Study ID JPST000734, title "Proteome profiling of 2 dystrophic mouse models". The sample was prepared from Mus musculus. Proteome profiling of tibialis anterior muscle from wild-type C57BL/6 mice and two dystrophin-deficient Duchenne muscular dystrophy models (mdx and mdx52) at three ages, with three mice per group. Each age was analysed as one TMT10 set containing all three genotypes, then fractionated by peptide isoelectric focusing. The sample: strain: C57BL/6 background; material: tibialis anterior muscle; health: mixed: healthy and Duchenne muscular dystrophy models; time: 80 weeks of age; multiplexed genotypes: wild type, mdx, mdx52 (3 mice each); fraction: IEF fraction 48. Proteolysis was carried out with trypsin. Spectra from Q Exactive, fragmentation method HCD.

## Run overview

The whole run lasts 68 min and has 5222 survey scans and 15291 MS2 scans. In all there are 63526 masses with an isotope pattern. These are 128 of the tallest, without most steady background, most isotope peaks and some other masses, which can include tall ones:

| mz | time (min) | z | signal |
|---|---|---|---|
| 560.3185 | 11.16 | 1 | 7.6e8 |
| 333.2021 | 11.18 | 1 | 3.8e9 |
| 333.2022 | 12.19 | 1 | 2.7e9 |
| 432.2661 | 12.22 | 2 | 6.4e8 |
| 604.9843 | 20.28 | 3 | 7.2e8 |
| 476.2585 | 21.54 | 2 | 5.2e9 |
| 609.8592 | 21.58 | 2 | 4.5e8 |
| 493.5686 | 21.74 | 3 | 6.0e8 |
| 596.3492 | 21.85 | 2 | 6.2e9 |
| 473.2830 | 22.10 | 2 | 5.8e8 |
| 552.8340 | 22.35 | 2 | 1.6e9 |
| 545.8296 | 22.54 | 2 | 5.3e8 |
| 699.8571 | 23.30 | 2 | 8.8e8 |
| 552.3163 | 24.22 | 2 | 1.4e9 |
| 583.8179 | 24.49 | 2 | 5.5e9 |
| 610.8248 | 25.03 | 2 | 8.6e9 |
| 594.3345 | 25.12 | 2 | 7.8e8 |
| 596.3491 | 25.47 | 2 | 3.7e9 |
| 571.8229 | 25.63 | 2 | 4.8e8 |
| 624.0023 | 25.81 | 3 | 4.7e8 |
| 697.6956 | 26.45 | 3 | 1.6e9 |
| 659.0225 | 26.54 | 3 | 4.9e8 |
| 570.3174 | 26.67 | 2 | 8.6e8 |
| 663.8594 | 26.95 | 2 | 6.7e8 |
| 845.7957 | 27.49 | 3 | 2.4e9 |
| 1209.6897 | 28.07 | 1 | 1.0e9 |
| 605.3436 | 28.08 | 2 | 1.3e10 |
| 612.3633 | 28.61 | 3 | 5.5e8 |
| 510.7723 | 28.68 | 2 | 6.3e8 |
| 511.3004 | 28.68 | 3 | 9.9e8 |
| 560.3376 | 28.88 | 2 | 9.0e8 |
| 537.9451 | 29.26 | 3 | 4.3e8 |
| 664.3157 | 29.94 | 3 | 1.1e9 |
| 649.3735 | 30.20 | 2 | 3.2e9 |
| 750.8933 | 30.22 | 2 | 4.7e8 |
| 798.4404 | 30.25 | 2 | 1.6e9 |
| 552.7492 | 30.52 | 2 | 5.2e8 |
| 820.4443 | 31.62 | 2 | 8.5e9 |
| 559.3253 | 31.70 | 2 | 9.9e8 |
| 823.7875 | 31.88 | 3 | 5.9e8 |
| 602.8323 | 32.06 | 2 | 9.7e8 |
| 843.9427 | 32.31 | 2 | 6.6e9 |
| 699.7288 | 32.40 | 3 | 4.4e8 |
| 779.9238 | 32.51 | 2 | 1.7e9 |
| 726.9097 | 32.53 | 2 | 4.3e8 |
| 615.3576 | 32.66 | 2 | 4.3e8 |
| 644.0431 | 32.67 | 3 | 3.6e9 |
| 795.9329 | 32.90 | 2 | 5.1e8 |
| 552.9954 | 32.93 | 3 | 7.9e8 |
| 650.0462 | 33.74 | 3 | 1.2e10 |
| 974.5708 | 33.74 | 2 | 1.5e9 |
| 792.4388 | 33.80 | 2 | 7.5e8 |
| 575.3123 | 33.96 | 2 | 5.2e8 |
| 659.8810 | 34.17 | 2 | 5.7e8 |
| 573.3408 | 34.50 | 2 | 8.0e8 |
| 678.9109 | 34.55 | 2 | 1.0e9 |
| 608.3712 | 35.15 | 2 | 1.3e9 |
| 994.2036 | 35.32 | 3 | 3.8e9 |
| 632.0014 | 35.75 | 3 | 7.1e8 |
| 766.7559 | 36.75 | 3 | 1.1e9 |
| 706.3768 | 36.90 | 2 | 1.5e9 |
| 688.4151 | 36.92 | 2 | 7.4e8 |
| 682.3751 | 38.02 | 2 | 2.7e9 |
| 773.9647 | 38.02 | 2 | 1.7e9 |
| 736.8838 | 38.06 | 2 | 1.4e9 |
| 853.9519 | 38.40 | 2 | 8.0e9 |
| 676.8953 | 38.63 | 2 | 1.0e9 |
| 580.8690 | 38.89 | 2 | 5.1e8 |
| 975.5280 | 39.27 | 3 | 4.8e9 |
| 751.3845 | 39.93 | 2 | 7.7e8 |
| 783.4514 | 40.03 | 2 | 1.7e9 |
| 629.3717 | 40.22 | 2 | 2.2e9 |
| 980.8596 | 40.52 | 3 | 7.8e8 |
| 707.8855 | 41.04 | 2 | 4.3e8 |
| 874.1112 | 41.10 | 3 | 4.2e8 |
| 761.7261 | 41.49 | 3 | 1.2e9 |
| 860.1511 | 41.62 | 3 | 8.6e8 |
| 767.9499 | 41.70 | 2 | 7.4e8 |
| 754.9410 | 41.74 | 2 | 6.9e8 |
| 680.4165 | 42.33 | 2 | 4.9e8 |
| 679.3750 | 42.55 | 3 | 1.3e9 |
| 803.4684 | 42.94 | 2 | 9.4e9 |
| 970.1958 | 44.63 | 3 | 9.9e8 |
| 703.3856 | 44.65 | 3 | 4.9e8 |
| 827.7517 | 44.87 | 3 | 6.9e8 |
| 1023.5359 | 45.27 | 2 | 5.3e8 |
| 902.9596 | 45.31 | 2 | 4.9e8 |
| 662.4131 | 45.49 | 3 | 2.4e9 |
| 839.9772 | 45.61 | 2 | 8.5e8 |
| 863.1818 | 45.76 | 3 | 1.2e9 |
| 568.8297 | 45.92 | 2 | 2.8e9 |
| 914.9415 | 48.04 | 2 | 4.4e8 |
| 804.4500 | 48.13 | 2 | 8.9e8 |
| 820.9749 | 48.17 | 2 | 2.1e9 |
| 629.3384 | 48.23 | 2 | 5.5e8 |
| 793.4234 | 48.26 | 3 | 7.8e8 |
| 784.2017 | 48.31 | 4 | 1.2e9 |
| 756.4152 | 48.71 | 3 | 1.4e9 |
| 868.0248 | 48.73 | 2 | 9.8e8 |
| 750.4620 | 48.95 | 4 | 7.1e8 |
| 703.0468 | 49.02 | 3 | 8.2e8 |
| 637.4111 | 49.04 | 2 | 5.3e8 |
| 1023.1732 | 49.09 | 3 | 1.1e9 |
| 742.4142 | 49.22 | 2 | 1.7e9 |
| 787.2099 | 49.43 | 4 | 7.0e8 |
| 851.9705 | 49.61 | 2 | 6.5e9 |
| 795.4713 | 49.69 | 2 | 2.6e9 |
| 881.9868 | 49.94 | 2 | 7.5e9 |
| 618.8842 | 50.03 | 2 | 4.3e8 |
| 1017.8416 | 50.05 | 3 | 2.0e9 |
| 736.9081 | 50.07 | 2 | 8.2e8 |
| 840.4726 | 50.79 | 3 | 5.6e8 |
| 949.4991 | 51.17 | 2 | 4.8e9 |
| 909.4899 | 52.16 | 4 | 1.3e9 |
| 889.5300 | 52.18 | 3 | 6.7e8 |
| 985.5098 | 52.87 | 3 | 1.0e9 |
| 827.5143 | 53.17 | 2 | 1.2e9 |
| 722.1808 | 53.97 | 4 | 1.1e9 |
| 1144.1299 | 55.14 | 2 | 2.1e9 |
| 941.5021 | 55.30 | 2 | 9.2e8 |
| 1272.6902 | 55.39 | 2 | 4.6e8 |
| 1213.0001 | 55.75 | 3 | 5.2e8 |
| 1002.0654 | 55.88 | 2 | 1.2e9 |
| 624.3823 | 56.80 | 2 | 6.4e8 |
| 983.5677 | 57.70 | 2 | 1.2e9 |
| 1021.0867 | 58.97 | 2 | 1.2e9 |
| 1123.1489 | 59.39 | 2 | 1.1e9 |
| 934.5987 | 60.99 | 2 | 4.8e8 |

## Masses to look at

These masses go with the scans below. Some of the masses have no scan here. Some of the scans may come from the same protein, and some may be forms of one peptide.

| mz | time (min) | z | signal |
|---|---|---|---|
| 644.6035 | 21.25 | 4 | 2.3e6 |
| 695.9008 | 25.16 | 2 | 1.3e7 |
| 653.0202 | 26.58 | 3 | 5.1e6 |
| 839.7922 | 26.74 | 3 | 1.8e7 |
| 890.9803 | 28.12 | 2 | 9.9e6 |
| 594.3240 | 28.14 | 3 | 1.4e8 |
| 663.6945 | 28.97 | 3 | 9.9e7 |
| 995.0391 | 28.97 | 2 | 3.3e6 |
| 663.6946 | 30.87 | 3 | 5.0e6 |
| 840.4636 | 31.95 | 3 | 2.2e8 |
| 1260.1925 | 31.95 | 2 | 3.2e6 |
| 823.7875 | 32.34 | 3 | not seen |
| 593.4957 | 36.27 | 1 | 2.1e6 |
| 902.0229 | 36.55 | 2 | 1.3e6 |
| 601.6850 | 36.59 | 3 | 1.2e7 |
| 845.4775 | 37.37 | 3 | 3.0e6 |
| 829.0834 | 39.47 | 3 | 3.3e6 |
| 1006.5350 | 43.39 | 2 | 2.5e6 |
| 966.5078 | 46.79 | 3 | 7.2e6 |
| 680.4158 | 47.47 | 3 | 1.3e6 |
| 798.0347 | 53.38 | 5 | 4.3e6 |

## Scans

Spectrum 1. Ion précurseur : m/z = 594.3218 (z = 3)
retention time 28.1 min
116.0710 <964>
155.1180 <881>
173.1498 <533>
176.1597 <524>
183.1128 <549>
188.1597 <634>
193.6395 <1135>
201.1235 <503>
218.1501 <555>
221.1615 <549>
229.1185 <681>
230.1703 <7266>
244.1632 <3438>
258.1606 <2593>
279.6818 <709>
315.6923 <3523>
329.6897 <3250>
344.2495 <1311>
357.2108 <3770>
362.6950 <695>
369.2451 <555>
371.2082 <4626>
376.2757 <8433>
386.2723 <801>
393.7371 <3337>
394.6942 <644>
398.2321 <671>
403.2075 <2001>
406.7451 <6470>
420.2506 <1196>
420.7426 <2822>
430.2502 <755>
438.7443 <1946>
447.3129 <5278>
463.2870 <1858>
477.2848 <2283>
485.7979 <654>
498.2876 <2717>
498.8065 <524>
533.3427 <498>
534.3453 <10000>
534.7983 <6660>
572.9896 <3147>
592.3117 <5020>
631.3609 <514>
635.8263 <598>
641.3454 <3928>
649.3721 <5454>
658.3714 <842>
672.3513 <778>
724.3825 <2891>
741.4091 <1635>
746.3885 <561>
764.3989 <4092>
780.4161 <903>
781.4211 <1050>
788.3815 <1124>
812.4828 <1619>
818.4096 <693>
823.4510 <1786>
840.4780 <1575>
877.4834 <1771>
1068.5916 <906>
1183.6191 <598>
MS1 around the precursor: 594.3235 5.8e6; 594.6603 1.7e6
Possible sequences:
1) (+229.16)-REE(+14.02)M(+15.99)VLDDSAK(+229.16) (confidence 90%)
Source protein: Sarcoplasmic/endoplasmic reticulum calcium ATPase 1 (Atp2a1, Q8R429)
Explained peaks: 193.6395 (b1(2+)), 230.1703 (whole tag), 258.1606 (b2(2+)), 329.6897 (b3(2+)), 376.2757 (y1), 386.2723 (b1), 394.6942 (b4-17(2+)), 403.2075 (b4(2+)), 447.3129 (y2), 498.2876 (b2-17), 534.3453 (y3), 572.9896 (precursor-64(3+)), 631.3609 (y4-18), 641.3454 (b3-17), 649.3721 (y4), 658.3714 (b3), 741.4091 (b4-64), 746.3885 (y5-18), 764.3989 (y5), 788.3815 (b4-17), 840.4780 (b5-64), 877.4834 (y6), 1068.5916 (b7-64), 1183.6191 (b8-64)

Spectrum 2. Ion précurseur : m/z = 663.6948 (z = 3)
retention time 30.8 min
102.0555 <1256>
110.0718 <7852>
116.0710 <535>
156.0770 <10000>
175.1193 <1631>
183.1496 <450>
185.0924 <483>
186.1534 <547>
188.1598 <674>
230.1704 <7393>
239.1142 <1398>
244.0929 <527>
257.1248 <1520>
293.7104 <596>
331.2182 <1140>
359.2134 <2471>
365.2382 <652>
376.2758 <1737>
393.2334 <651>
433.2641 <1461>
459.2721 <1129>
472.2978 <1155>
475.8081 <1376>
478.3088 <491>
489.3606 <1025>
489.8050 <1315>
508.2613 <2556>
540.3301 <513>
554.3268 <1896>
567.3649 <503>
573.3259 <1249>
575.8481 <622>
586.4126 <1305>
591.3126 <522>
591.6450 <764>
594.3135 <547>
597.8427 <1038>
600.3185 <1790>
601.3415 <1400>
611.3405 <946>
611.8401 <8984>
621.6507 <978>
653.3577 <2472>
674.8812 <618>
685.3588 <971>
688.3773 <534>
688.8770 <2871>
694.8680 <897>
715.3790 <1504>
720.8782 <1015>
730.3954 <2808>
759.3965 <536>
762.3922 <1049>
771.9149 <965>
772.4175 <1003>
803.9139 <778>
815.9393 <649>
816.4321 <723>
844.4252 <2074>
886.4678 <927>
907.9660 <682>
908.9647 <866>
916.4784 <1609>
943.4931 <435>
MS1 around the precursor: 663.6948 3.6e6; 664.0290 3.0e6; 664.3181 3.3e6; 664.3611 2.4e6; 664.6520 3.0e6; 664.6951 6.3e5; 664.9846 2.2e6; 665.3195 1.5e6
Possible sequences:
1) (+229.16)-ELENEVENE(+14.02)QK(+229.16)R (confidence 75%)
2) (+229.16)-ELENEVE(+14.02)NEQK(+229.16)R (confidence 10%)
3) anything else (confidence 15%)
Source protein: Myosin-4 (Myh4, Q5SX39)
Explained peaks under the best match: 102.0555 (E immonium), 175.1193 (y1), 230.1704 (whole tag), 331.2182 (a1), 359.2134 (b1), 459.2721 (y5(2+)), 472.2978 (b2), 573.3259 (y7(2+)), 601.3415 (b3), 694.8680 (y9(2+)), 715.3790 (b4), 759.3965 (y10(2+)), 815.9393 (y11(2+)), 816.4321 (a5), 844.4252 (b5), 907.9660 (b11(2+)), 943.4931 (b6)

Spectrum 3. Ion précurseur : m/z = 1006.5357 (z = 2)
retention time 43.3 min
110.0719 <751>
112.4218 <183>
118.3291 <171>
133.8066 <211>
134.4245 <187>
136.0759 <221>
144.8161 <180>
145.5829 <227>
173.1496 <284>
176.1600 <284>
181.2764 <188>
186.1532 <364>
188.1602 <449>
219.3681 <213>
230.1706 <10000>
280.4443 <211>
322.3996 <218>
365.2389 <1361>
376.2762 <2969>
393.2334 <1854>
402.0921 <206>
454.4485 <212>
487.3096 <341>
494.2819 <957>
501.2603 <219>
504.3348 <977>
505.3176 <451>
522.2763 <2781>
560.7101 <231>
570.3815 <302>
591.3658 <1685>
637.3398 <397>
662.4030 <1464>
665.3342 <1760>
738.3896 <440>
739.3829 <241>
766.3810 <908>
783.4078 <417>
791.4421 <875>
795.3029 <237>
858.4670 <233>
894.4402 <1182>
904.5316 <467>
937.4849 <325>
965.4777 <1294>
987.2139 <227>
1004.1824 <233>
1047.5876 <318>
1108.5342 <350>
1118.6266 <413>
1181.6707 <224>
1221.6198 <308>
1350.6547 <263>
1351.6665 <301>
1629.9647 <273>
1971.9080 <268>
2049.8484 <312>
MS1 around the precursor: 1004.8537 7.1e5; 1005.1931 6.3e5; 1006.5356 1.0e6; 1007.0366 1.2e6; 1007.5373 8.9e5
Possible sequences:
1) (+229.16)-YEE(+14.02)TQAE(+14.02)LEASQK(+229.16) (confidence 90%)
Source protein: Myosin-4 (Myh4, Q5SX39)
Explained peaks: 136.0759 (Y immonium), 230.1706 (whole tag), 365.2389 (a1), 376.2762 (y1), 393.2334 (b1), 487.3096 (y2-17), 494.2819 (a2), 504.3348 (y2), 522.2763 (b2), 591.3658 (y3), 637.3398 (a3), 662.4030 (y4), 665.3342 (b3), 738.3896 (a4), 766.3810 (b4), 791.4421 (y5), 894.4402 (b5), 904.5316 (y6), 937.4849 (a6), 965.4777 (b6), 1047.5876 (y7), 1108.5342 (b7), 1118.6266 (y8), 1221.6198 (b8), 1350.6547 (b9), 1351.6665 (b9 M+1)

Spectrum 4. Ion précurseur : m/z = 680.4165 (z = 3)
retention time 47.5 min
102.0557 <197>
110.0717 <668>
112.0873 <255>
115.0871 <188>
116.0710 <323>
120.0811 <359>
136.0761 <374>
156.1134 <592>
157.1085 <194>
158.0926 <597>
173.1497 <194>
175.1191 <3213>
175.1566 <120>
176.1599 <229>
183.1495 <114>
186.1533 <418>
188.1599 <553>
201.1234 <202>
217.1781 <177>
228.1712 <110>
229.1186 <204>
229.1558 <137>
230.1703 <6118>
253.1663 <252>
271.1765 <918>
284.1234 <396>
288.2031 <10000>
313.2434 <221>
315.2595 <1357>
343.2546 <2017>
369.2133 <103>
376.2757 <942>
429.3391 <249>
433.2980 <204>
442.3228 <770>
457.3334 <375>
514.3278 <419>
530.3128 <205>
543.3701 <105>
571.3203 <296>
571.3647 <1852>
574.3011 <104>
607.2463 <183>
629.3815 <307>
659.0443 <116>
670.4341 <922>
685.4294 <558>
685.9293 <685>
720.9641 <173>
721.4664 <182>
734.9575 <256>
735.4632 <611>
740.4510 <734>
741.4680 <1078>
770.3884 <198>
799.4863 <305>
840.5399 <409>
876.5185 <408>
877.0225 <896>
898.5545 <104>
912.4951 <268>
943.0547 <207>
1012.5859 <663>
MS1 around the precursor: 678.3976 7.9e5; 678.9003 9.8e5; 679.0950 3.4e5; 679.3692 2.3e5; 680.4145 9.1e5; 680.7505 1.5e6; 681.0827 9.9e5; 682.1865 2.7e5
Possible sequences:
1) (+229.16)-IVEVAVGDK(+229.16)VPADIR (confidence 70%)
2) (+229.16)-IVEVAVGDK(+229.16)VPADLR (confidence 25%)
Source protein: Sarcoplasmic/endoplasmic reticulum calcium ATPase 1 (Atp2a1, Q8R429) (or a close relative)
Explained peaks under the best match: 102.0557 (E immonium), 112.0873 (R-17 immonium), 157.1085 (y1-18), 158.0926 (y1-17), 175.1191 (y1), 201.1234 (internal VE-28), 229.1186 (internal VE), 230.1703 (whole tag), 271.1765 (y2-17), 284.1234 (internal PAD), 288.2031 (y2), 315.2595 (a1), 343.2546 (b1), 429.3391 (internal K(+229.16)V-28), 442.3228 (b2), 457.3334 (internal K(+229.16)V), 514.3278 (y7(2+)), 530.3128 (internal GDK(+229.16)), 543.3701 (a3), 571.3203 (y5), 571.3647 (b3), 629.3815 (internal VGDK(+229.16)), 670.4341 (b4), 685.4294 (b9(2+)), 685.9293 (b9(2+) M+1), 734.9575 (b10(2+)), 741.4680 (b5), 840.5399 (b6), 876.5185 (b13(2+)), 1012.5859 (b8)

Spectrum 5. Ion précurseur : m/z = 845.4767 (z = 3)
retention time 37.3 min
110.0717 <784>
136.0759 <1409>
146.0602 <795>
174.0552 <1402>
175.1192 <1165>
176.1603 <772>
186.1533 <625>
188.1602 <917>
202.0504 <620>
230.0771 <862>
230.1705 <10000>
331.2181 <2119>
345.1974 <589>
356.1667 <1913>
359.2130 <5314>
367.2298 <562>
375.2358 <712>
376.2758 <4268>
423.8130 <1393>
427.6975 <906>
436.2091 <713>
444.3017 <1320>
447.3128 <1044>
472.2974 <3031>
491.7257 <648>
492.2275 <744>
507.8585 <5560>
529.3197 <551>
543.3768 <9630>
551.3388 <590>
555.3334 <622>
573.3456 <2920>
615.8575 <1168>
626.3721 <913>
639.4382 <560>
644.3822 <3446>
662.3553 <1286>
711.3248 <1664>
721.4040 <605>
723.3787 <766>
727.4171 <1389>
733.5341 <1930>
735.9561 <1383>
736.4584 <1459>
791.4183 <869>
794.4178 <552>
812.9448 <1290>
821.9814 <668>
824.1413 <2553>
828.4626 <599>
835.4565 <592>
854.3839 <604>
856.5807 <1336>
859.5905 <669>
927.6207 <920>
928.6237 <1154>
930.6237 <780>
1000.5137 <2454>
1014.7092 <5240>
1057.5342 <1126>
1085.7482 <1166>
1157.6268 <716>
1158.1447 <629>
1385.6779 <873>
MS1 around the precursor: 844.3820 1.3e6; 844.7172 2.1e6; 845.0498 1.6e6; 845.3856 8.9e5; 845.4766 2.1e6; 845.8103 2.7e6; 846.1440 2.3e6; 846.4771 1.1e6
Possible sequences:
1) (+229.16)-EITAM(+15.99)TGDGVNDAPALK(+229.16)K(+229.16) (confidence 99%)
Source protein: Sarcoplasmic/endoplasmic reticulum calcium ATPase 1 (Atp2a1, Q8R429) (or a close relative)
Explained peaks: 230.0771 (internal ND), 230.1705 (whole tag), 331.2181 (a1), 359.2130 (b1), 376.2758 (y1), 423.8130 (y3(2+)), 444.3017 (a2), 472.2974 (b2), 507.8585 (y5(2+)), 543.3768 (y6(2+)), 555.3334 (b3-18), 573.3456 (b3), 626.3721 (b4-18), 639.4382 (internal PALK(+229.16)), 644.3822 (b4), 727.4171 (b5-64), 733.5341 (y2), 735.9561 (y10(2+)), 736.4584 (y10(2+) M+1), 791.4183 (b5), 821.9814 (y12(2+)), 824.1413 (precursor-64(3+)), 828.4626 (b6-64), 1000.5137 (b8-64), 1014.7092 (y5), 1057.5342 (b9-64), 1085.7482 (y6), 1385.6779 (b12-64)

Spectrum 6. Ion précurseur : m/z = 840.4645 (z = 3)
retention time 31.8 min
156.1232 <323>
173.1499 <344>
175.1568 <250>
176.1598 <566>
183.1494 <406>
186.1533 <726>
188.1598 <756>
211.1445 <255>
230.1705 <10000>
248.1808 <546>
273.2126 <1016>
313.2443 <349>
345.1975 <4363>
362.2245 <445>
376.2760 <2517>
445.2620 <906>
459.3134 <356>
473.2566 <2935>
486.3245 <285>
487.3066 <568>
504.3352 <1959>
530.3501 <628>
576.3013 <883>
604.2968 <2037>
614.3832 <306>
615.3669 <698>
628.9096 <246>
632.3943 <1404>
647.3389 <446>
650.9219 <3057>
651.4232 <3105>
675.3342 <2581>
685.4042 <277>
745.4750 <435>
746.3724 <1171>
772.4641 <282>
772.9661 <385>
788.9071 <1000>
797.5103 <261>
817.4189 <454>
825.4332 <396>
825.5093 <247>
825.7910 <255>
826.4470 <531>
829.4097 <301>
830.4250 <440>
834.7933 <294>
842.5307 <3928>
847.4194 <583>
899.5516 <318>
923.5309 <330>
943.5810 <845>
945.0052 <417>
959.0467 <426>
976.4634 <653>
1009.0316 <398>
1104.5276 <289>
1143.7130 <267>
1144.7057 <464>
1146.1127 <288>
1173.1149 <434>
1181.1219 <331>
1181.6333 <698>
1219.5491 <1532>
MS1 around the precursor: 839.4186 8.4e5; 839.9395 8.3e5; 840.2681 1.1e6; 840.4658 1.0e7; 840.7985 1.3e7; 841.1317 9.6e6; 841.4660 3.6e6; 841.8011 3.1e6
Possible sequences:
1) (+229.16)-DQMAATEQDK(+229.16)TPLQQK(+229.16) (confidence 99%)
Source protein: Sarcoplasmic/endoplasmic reticulum calcium ATPase 1 (Atp2a1, Q8R429)
Explained peaks: 183.1494 (internal PL-28), 211.1445 (internal PL), 230.1705 (whole tag), 345.1975 (b1), 376.2760 (y1), 445.2620 (a2), 459.3134 (internal K(+229.16)T), 473.2566 (b2), 486.3245 (y2-18), 487.3066 (y2-17), 504.3352 (y2), 576.3013 (a3), 604.2968 (b3), 614.3832 (y3-18), 615.3669 (y3-17), 632.3943 (y3), 647.3389 (a4), 650.9219 (y7(2+)), 651.4232 (y7(2+) M+1), 675.3342 (b4), 745.4750 (y4), 746.3724 (b5), 772.4641 (y9(2+)), 772.9661 (y9(2+) M+1), 788.9071 (b10(2+)), 825.5093 (y5-17), 829.4097 (b6-18), 830.4250 (b11-18(2+)), 834.7933 (precursor-17(3+)), 842.5307 (y5), 847.4194 (b6), 943.5810 (y6), 976.4634 (b7), 1104.5276 (b8), 1219.5491 (b9)

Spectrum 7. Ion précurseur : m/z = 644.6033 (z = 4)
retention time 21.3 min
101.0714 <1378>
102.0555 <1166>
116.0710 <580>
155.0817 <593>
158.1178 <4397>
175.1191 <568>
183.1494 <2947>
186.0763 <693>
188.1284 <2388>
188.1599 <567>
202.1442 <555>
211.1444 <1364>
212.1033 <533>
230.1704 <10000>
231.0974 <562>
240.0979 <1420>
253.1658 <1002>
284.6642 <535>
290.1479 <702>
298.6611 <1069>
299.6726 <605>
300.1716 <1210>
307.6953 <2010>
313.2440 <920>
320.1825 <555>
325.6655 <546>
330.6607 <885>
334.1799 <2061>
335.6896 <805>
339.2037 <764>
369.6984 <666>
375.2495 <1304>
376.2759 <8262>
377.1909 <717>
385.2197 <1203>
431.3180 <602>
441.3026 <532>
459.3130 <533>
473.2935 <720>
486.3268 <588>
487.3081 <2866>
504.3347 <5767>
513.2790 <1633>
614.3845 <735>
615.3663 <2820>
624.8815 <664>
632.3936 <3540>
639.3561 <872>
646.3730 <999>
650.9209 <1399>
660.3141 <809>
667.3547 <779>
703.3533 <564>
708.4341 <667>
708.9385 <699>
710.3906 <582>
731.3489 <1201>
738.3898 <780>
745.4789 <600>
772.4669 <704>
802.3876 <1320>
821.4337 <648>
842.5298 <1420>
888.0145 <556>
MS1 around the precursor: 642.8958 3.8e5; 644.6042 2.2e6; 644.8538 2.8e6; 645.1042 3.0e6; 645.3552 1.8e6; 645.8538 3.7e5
Against scan 6, this peptide measures about 56.01 Da heavier. The peaks in common include scan 6's y1, y2, y3, y4, y5, y7(2+) and y9(2+). Shifted by that mass: that scan's b3 to 660.3141 (b5 here), b4 to 731.3489 (b6 here), b5 to 802.3876 (b7 here).
Possible sequences:
1) IRDQM(+15.99)AATEQDK(+229.16)TPLQQK(+229.16) (confidence 99%)
Source protein: Sarcoplasmic/endoplasmic reticulum calcium ATPase 1 (Atp2a1, Q8R429)
Explained peaks: 101.0714 (Q immonium), 102.0555 (E immonium), 183.1494 (internal PL-28), 211.1444 (internal PL), 230.1704 (whole tag), 231.0974 (internal TE), 253.1658 (b2-17), 330.6607 (b5(2+)), 339.2037 (internal PLQ), 376.2759 (y1), 385.2197 (b3), 431.3180 (internal K(+229.16)T-28), 441.3026 (internal K(+229.16)T-18), 459.3130 (internal K(+229.16)T), 473.2935 (internal DK(+229.16)), 486.3268 (y2-18), 487.3081 (y2-17), 504.3347 (y2), 513.2790 (b4), 614.3845 (y3-18), 615.3663 (y3-17), 632.3936 (y3), 650.9209 (y7(2+)), 660.3141 (b5), 667.3547 (b6-64), 703.3533 (a6), 708.4341 (y8(2+)), 708.9385 (y8(2+) M+1), 731.3489 (b6), 738.3898 (b7-64), 745.4789 (y4), 772.4669 (y9(2+)), 802.3876 (b7), 821.4337 (y17(3+)), 842.5298 (y5)

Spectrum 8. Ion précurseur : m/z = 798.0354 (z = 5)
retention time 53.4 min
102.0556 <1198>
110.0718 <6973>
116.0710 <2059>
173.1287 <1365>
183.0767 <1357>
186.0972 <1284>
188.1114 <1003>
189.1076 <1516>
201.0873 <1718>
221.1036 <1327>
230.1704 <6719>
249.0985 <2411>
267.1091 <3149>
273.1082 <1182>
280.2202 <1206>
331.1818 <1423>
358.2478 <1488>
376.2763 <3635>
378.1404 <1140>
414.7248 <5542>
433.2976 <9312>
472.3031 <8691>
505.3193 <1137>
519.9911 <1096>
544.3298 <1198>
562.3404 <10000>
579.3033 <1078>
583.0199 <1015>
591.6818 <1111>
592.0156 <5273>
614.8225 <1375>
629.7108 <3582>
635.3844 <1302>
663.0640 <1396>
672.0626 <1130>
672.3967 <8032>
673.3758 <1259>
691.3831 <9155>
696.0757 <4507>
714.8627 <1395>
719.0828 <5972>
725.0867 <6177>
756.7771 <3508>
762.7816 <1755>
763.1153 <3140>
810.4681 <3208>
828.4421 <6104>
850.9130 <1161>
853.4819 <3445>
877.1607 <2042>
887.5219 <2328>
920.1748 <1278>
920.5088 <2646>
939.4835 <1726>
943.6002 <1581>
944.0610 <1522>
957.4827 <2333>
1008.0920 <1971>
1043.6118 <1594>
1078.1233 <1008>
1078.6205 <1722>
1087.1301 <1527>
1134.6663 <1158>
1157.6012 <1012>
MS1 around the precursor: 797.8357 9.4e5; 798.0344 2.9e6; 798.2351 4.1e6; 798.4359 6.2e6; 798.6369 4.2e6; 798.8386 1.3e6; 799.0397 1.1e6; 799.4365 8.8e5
Possible sequences:
1) (+229.16)-K(+229.16)QIDQEK(+229.16)SELQASLE(+14.02)EAEASLEHEEGK(+229.16) (confidence 40%)
2) (+229.16)-K(+229.16)QIDQEK(+229.16)SELQASLEE(+14.02)AEASLEHEEGK(+229.16) (confidence 40%)
3) (+229.16)-K(+229.16)QIDQEK(+229.16)SELQASLEEAE(+14.02)ASLEHEEGK(+229.16) (confidence 10%)
Source protein: Myosin-4 (Myh4, Q5SX39)
Explained peaks under the best match: 102.0556 (E immonium), 110.0718 (H immonium), 183.0767 (internal EA-18), 201.0873 (internal EA), 230.1704 (whole tag), 249.0985 (internal EH-18), 267.1091 (internal EH), 273.1082 (internal E(+14.02)E), 358.2478 (b2(2+)), 376.2763 (y1), 414.7248 (y5(2+)), 433.2976 (y2), 472.3031 (b4(2+)), 519.9911 (b7(3+)), 544.3298 (y3-18), 562.3404 (y3), 579.3033 (y8(2+)), 592.0156 (b9(3+)), 614.8225 (y9(2+)), 629.7108 (b10(3+)), 672.3967 (b11(3+)), 673.3758 (y4-18), 691.3831 (y4), 696.0757 (b12(3+)), 714.8627 (y11(2+)), 725.0867 (b13(3+)), 762.7816 (b14(3+)), 763.1153 (b14(3+) M+1), 810.4681 (b15(3+)), 828.4421 (y5), 850.9130 (y13(2+)), 853.4819 (b16(3+)), 877.1607 (b17(3+)), 887.5219 (b9(2+)), 920.1748 (b18(3+)), 920.5088 (b18(3+) M+1), 943.6002 (b4), 944.0610 (b10(2+)), 957.4827 (y6), 1008.0920 (b11(2+)), 1043.6118 (b12(2+)), 1078.1233 (b13-18(2+)), 1078.6205 (b13-17(2+)), 1087.1301 (b13(2+)), 1134.6663 (b14-18(2+)), 1157.6012 (y8)

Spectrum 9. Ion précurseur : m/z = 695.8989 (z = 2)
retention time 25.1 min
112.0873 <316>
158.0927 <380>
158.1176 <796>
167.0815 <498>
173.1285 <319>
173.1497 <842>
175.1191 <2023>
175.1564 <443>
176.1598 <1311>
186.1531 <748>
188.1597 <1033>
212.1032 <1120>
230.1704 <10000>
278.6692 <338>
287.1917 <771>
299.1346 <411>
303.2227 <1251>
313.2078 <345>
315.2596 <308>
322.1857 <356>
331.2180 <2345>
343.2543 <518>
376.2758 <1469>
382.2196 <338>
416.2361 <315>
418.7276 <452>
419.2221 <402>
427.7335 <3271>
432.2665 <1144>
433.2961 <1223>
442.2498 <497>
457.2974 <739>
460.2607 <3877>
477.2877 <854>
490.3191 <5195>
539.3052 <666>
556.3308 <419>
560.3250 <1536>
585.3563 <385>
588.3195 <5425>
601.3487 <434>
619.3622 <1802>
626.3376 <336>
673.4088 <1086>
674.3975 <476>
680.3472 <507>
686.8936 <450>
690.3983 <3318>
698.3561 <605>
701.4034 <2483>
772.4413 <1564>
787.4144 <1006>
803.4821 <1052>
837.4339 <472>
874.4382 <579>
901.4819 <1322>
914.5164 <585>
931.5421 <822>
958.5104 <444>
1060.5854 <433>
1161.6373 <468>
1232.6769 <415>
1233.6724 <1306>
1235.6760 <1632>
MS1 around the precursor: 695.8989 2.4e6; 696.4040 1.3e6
Possible sequences:
1) (+229.16)-TEQIAEGGK(+229.16) (confidence 99%)
Source protein: Myosin-4 (Myh4, Q5SX39) (or a close relative)
Explained peaks: 230.1704 (whole tag), 303.2227 (a1), 331.2180 (b1), 376.2758 (y1), 432.2665 (a2), 433.2961 (y2), 442.2498 (b2-18), 460.2607 (b2), 490.3191 (y3), 560.3250 (a3), 588.3195 (b3), 601.3487 (y4-18), 619.3622 (y4), 673.4088 (a4), 686.8936 (precursor-18(2+)), 690.3983 (y5), 701.4034 (b4), 772.4413 (b5), 803.4821 (y6), 901.4819 (b6), 914.5164 (y7-17), 931.5421 (y7), 958.5104 (b7), 1060.5854 (y8)

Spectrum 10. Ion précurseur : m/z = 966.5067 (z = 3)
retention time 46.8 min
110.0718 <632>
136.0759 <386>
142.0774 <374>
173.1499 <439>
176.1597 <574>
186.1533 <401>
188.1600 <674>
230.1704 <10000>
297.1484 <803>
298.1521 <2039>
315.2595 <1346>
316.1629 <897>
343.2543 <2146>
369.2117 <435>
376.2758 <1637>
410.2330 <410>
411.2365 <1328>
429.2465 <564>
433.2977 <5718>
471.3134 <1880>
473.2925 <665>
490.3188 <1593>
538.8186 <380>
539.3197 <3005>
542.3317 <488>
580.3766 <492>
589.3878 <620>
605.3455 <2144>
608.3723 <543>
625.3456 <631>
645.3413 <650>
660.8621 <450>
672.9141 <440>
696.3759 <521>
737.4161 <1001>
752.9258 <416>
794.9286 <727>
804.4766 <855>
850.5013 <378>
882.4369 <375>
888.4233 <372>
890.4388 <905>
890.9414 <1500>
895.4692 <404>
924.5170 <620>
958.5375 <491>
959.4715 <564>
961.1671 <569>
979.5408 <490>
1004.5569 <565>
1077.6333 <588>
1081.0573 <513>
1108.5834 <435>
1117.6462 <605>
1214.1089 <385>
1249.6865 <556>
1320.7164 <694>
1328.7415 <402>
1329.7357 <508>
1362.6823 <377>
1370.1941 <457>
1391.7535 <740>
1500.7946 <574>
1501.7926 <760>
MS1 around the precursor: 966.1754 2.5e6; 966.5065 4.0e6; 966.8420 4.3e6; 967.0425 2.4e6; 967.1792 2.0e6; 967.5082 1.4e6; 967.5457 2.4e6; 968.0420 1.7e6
Possible sequences:
1) (+229.16)-IQHELEEAEERADIAESQVNK(+229.16) selected as M+1 (confidence 90%)
Source protein: Myosin-4 (Myh4, Q5SX39) (or a close relative)
Explained peaks: 110.0718 (H immonium), 230.1704 (whole tag), 315.2595 (a1), 343.2543 (b1), 369.2117 (b4(2+)), 376.2758 (y1), 471.3134 (b2), 473.2925 (y2-17), 490.3188 (y2), 580.3766 (a3), 589.3878 (y3), 608.3723 (b3), 737.4161 (b4), 794.9286 (y12(2+)), 804.4766 (y5), 850.5013 (b5), 890.4388 (b13(2+)), 890.9414 (b13(2+) M+1), 979.5408 (b6), 1004.5569 (y7), 1108.5834 (b7), 1117.6462 (y8)

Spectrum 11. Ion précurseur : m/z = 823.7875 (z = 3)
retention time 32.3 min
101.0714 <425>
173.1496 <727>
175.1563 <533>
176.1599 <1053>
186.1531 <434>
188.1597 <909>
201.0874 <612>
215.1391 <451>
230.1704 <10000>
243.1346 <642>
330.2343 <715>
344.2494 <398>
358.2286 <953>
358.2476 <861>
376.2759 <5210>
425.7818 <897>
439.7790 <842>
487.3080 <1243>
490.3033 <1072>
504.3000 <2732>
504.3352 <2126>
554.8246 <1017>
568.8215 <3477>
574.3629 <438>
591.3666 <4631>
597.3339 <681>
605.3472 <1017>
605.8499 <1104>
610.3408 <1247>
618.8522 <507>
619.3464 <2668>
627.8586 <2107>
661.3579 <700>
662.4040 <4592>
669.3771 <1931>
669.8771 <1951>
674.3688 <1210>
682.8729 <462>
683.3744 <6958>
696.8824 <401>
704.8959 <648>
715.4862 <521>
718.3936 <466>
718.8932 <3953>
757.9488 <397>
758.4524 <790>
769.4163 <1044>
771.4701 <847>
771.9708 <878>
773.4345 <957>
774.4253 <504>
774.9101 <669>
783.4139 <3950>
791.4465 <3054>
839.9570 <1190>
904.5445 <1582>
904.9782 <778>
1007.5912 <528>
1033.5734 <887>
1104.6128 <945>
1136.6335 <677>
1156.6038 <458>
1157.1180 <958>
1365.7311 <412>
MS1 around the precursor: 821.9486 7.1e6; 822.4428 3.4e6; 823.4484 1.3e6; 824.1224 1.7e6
Against scan 3, the neutral mass is about 457.28 Da heavier. The peaks in common include that scan's y1, y2, y3, y4 and y5.
Possible sequences:
1) (+229.16)-QK(+229.16)YEETQAELEASQK(+229.16) (confidence 99%)
Source protein: Myosin-4 (Myh4, Q5SX39)
Explained peaks: 101.0714 (Q immonium), 201.0874 (internal AE), 215.1391 (internal EL-28), 230.1704 (whole tag), 243.1346 (internal EL), 330.2343 (a1), 358.2286 (b1), 358.2476 (b2(2+)), 376.2759 (y1), 439.7790 (b3(2+)), 487.3080 (y2-17), 504.3000 (b4(2+)), 504.3352 (y2), 568.8215 (b5(2+)), 591.3666 (y3), 610.3408 (b6-18(2+)), 619.3464 (b6(2+)), 662.4040 (y4), 674.3688 (b7-18(2+)), 683.3744 (b7(2+)), 715.4862 (b2), 718.8932 (b8(2+)), 773.4345 (y5-18), 774.4253 (y5-17), 783.4139 (b9(2+)), 791.4465 (y5), 839.9570 (b10(2+)), 1007.5912 (b4), 1033.5734 (y7), 1104.6128 (y8), 1136.6335 (b5), 1365.7311 (b7)

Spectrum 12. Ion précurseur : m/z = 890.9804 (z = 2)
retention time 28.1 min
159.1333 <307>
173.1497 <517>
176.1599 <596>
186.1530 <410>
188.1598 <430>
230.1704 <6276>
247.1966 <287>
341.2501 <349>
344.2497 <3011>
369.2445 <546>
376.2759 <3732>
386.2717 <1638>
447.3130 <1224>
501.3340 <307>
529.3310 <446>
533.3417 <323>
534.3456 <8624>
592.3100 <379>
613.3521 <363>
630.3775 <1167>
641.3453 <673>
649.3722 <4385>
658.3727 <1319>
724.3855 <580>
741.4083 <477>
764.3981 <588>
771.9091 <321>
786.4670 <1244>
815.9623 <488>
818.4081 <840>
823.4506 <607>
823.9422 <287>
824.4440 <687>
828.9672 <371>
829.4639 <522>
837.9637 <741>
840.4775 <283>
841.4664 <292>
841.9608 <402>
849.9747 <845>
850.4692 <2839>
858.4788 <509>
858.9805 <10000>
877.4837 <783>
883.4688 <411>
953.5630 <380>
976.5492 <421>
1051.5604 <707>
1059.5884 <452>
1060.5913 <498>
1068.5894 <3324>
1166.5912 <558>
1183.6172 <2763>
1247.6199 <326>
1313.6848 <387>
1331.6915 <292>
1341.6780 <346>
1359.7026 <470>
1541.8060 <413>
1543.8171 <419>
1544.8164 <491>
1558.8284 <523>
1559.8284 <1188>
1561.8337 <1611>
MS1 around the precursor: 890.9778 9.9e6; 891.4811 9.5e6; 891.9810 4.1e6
The same neutral mass as scan 1, at another charge and at about the same time. A modification may sit on another residue here, which would move the fragments between the two sites. Shared peaks include that scan's b1, b3, y1, y2, y3, y4, y5 and y6.
Possible sequences:
1) (+229.16)-RE(+14.02)EM(+15.99)VLDDSAK(+229.16) (confidence 80%)
2) (+229.16)-REE(+14.02)M(+15.99)VLDDSAK(+229.16) (confidence 5%)
Source protein: Sarcoplasmic/endoplasmic reticulum calcium ATPase 1 (Atp2a1, Q8R429)
Explained peaks under the best match: 230.1704 (whole tag), 376.2759 (y1), 386.2717 (b1), 447.3130 (y2), 501.3340 (a2), 529.3310 (b2), 534.3456 (y3), 630.3775 (a3), 641.3453 (b3-17), 649.3722 (y4), 658.3727 (b3), 741.4083 (b4-64), 764.3981 (y5), 840.4775 (b5-64), 858.9805 (precursor-64(2+)), 877.4837 (y6), 953.5630 (b6-64), 976.5492 (y7), 1059.5884 (y8-64), 1060.5913 (y8-64 M+1), 1068.5894 (b7-64), 1183.6172 (b8-64), 1247.6199 (b8), 1331.6915 (y10-64), 1341.6780 (b10-64)

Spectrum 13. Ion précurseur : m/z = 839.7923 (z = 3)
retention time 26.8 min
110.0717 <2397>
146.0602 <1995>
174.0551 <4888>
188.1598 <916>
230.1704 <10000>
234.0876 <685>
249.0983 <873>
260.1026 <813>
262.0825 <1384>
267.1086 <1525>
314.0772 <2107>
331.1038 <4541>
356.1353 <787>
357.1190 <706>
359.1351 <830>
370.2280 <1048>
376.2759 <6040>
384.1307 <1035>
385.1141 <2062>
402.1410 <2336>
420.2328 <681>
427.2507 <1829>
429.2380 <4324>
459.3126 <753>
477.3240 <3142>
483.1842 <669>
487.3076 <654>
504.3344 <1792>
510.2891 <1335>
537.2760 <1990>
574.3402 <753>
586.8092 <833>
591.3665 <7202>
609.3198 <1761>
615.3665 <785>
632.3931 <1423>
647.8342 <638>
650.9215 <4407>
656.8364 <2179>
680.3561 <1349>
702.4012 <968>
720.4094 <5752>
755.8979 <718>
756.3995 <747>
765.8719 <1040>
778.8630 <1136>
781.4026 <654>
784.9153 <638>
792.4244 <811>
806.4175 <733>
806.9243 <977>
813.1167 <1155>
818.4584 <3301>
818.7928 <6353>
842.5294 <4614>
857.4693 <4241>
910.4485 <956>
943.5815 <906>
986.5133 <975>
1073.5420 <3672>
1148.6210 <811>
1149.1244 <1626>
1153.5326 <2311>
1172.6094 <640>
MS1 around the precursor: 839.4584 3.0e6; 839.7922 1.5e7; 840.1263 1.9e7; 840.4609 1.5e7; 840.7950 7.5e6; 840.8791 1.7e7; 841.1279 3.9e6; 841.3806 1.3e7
Possible sequences:
1) (+229.16)-DQM(+15.99)AATEQD(-18.01)K(+229.16)TPLQQK(+229.16) (confidence 15%)
2) (+229.16)-D(-18.01)QM(+15.99)AATEQDK(+229.16)TPLQQK(+229.16) (confidence 15%)
3) anything else (confidence 70%)
Source protein: Sarcoplasmic/endoplasmic reticulum calcium ATPase 1 (Atp2a1, Q8R429), if the peptide is right
Explained peaks under the best match: 230.1704 (whole tag), 376.2759 (y1), 487.3076 (y2-17), 504.3344 (y2), 615.3665 (y3-17), 632.3931 (y3), 650.9215 (y7(2+)), 818.4584 (precursor-64(3+)), 818.7928 (precursor-64(3+) M+1), 842.5294 (y5), 943.5815 (y6), 1153.5326 (b9-64)

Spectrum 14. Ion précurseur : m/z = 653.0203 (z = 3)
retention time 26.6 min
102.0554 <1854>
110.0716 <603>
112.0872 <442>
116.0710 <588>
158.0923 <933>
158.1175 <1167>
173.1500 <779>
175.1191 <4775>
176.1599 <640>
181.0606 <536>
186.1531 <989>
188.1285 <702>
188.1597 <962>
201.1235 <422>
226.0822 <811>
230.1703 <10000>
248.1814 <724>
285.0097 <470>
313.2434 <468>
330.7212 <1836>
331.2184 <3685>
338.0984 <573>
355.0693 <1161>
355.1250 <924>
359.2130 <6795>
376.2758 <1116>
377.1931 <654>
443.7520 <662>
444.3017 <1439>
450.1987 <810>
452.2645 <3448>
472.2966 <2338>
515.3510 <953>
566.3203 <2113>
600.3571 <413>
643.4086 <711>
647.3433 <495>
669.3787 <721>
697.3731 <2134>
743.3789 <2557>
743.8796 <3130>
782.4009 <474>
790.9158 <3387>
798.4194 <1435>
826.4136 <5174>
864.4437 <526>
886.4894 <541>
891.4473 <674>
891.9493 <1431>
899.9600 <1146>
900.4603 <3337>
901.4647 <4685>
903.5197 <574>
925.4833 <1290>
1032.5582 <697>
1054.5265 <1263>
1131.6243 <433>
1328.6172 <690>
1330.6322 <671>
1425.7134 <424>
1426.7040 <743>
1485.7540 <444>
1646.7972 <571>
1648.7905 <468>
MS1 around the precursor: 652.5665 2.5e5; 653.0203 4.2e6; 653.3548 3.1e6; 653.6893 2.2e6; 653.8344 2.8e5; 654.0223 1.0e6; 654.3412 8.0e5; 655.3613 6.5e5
Possible sequences:
1) (+229.16)-ELE(-18.01)NEVENEQK(+229.16)R (confidence 80%)
2) (+229.16)-ELENE(-18.01)VENEQK(+229.16)R (confidence 5%)
Source protein: Myosin-4 (Myh4, Q5SX39)
Explained peaks under the best match: 102.0554 (E immonium), 112.0872 (R-17 immonium), 158.0923 (y1-17), 175.1191 (y1), 226.0822 (internal E(-18.01)N), 230.1703 (whole tag), 330.7212 (y3(2+)), 331.2184 (a1), 355.1250 (internal E(-18.01)NE), 359.2130 (b1), 443.7520 (y5-17(2+)), 444.3017 (a2), 452.2645 (y5(2+)), 472.2966 (b2), 515.3510 (y2-17), 566.3203 (y7(2+)), 643.4086 (y3-17), 647.3433 (precursor-17(3+)), 669.3787 (a4), 697.3731 (b4), 743.3789 (y10(2+)), 743.8796 (y10(2+) M+1), 790.9158 (y11-18(2+)), 798.4194 (a5), 826.4136 (b5), 886.4894 (y5-17), 903.5197 (y5), 925.4833 (b6), 1032.5582 (y6), 1054.5265 (b7), 1131.6243 (y7), 1485.7540 (y10)

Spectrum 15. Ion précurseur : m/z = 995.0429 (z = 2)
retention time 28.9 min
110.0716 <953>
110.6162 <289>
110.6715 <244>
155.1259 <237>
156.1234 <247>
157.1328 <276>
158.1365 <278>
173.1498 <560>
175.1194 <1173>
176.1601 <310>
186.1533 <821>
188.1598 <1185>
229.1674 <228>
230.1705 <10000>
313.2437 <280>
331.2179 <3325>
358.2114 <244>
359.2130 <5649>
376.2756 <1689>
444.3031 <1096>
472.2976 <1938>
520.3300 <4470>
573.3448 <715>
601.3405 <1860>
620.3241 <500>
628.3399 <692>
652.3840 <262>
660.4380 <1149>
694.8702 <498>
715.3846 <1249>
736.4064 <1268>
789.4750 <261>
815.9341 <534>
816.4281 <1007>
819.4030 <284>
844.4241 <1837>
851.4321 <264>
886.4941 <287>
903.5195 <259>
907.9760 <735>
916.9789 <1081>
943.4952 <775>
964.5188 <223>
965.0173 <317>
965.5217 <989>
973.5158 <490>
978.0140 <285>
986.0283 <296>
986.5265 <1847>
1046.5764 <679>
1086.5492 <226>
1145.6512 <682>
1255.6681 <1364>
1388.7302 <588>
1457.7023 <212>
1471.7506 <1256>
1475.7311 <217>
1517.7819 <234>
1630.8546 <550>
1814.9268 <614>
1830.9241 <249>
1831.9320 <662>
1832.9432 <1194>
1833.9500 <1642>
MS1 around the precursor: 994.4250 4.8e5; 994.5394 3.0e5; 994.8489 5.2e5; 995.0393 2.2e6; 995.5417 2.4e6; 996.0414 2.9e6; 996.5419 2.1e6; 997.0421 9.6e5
Possible sequences:
1) (+229.16)-ELENEVE(+14.02)NEQK(+229.16)R (confidence 90%)
Source protein: Myosin-4 (Myh4, Q5SX39)
Explained peaks: 175.1194 (y1), 230.1705 (whole tag), 331.2179 (a1), 359.2130 (b1), 444.3031 (a2), 472.2976 (b2), 573.3448 (a3), 601.3405 (b3), 660.4380 (y3), 694.8702 (y9(2+)), 715.3846 (b4), 789.4750 (y4), 815.9341 (y11(2+)), 816.4281 (a5), 844.4241 (b5), 886.4941 (y5-17), 903.5195 (y5), 907.9760 (b11(2+)), 943.4952 (b6), 986.0283 (precursor-18(2+)), 986.5265 (precursor-17(2+)), 1046.5764 (y6), 1086.5492 (b7), 1145.6512 (y7), 1388.7302 (y9), 1457.7023 (b10), 1517.7819 (y10), 1630.8546 (y11), 1814.9268 (b11)

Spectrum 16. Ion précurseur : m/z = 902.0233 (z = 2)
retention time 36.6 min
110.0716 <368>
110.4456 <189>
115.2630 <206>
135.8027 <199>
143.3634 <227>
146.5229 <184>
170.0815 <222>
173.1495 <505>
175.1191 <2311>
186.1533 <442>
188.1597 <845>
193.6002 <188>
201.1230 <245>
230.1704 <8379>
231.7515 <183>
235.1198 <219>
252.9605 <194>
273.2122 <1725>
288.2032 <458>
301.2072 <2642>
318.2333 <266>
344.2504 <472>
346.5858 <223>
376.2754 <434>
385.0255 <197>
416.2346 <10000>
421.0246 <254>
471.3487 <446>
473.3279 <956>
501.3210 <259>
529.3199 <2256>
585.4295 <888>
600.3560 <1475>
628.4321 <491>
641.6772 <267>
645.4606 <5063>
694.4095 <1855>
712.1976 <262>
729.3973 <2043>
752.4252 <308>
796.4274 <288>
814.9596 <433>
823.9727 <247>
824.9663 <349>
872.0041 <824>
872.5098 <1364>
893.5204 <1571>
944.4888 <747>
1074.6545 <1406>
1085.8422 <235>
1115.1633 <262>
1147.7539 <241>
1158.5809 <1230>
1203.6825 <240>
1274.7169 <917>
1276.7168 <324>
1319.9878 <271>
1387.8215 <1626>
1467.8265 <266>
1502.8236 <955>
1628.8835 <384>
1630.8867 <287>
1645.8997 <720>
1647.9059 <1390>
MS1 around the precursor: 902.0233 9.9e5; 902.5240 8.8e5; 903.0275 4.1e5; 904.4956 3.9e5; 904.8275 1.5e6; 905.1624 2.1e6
Possible sequences:
1) (+229.16)-ADIAESQVN(+0.98)K(+229.16)LR (confidence 99%)
Source protein: Myosin-4 (Myh4, Q5SX39) (or a close relative)
Explained peaks: 175.1191 (y1), 230.1704 (whole tag), 273.2122 (a1), 288.2032 (y2), 301.2072 (b1), 416.2346 (b2), 471.3487 (internal K(+229.16)L), 501.3210 (a3), 529.3199 (b3), 600.3560 (b4), 628.4321 (y3-17), 645.4606 (y3), 694.4095 (y10(2+)), 729.3973 (b5), 814.9596 (b11(2+)), 944.4888 (b7), 1074.6545 (y7), 1158.5809 (b9), 1203.6825 (y8), 1274.7169 (y9), 1387.8215 (y10)

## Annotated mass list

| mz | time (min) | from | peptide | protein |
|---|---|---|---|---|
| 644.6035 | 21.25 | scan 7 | IRDQM(+15.99)AATEQDK(+229.16)TPLQQK(+229.16) | Atp2a1 |
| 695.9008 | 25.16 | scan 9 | (+229.16)-TEQIAEGGK(+229.16) | Myh4 (or a close relative) |
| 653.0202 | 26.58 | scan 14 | (+229.16)-ELE(-18.01)NEVENEQK(+229.16)R (site uncertain) | Myh4 |
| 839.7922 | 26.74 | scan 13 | (+229.16)-DQM(+15.99)AATEQD(-18.01)K(+229.16)TPLQQK(+229.16) (only a guess) | Atp2a1, if the peptide is right |
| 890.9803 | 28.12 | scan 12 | (+229.16)-RE(+14.02)EM(+15.99)VLDDSAK(+229.16) (site uncertain) | Atp2a1 |
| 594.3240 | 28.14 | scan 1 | (+229.16)-REE(+14.02)M(+15.99)VLDDSAK(+229.16) | Atp2a1 |
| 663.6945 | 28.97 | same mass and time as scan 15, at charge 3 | (+229.16)-ELENEVE(+14.02)NEQK(+229.16)R | Myh4 |
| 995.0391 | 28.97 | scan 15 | (+229.16)-ELENEVE(+14.02)NEQK(+229.16)R | Myh4 |
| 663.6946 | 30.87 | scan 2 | (+229.16)-ELENEVENE(+14.02)QK(+229.16)R (site uncertain) | Myh4 |
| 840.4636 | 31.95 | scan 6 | (+229.16)-DQMAATEQDK(+229.16)TPLQQK(+229.16) | Atp2a1 |
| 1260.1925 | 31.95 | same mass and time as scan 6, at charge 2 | (+229.16)-DQMAATEQDK(+229.16)TPLQQK(+229.16) | Atp2a1 |
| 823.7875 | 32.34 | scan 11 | (+229.16)-QK(+229.16)YEETQAELEASQK(+229.16) | Myh4 |
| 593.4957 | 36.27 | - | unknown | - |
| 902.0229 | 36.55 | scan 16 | (+229.16)-ADIAESQVN(+0.98)K(+229.16)LR | Myh4 (or a close relative) |
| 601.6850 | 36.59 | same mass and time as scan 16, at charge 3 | (+229.16)-ADIAESQVN(+0.98)K(+229.16)LR | Myh4 (or a close relative) |
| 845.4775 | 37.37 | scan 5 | (+229.16)-EITAM(+15.99)TGDGVNDAPALK(+229.16)K(+229.16) | Atp2a1 (or a close relative) |
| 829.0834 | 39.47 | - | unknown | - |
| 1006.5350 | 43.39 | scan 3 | (+229.16)-YEE(+14.02)TQAE(+14.02)LEASQK(+229.16) | Myh4 |
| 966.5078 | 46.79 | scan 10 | (+229.16)-IQHELEEAEERADIAESQVNK(+229.16) selected as M+1 | Myh4 (or a close relative) |
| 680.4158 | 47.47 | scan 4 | (+229.16)-IVEVAVGDK(+229.16)VPADIR (I or L uncertain) | Atp2a1 (or a close relative) |
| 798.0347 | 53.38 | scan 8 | (+229.16)-K(+229.16)QIDQEK(+229.16)SELQASLE(+14.02)EAEASLEHEEGK(+229.16) (site uncertain) | Myh4 |

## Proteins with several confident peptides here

- Scans 1, 4, 5, 6, 7 and 12: 5 peptides of Sarcoplasmic/endoplasmic reticulum calcium ATPase 1 (Atp2a1, Q8R429). These scans cover residues 150-164, 235-252, 573-583 and 696-713 of its 994 residues. 2 of the peptides could also come from a close relative. Scan 13 may belong here too.
- Scans 2, 3, 8, 9, 10, 11, 14, 15 and 16: 7 peptides of Myosin-4 (Myh4, Q5SX39). These scans cover residues 1462-1476, 1517-1525, 1535-1561, 1825-1836 and 1903-1925 of its 1939 residues. 3 of the peptides could also come from a close relative.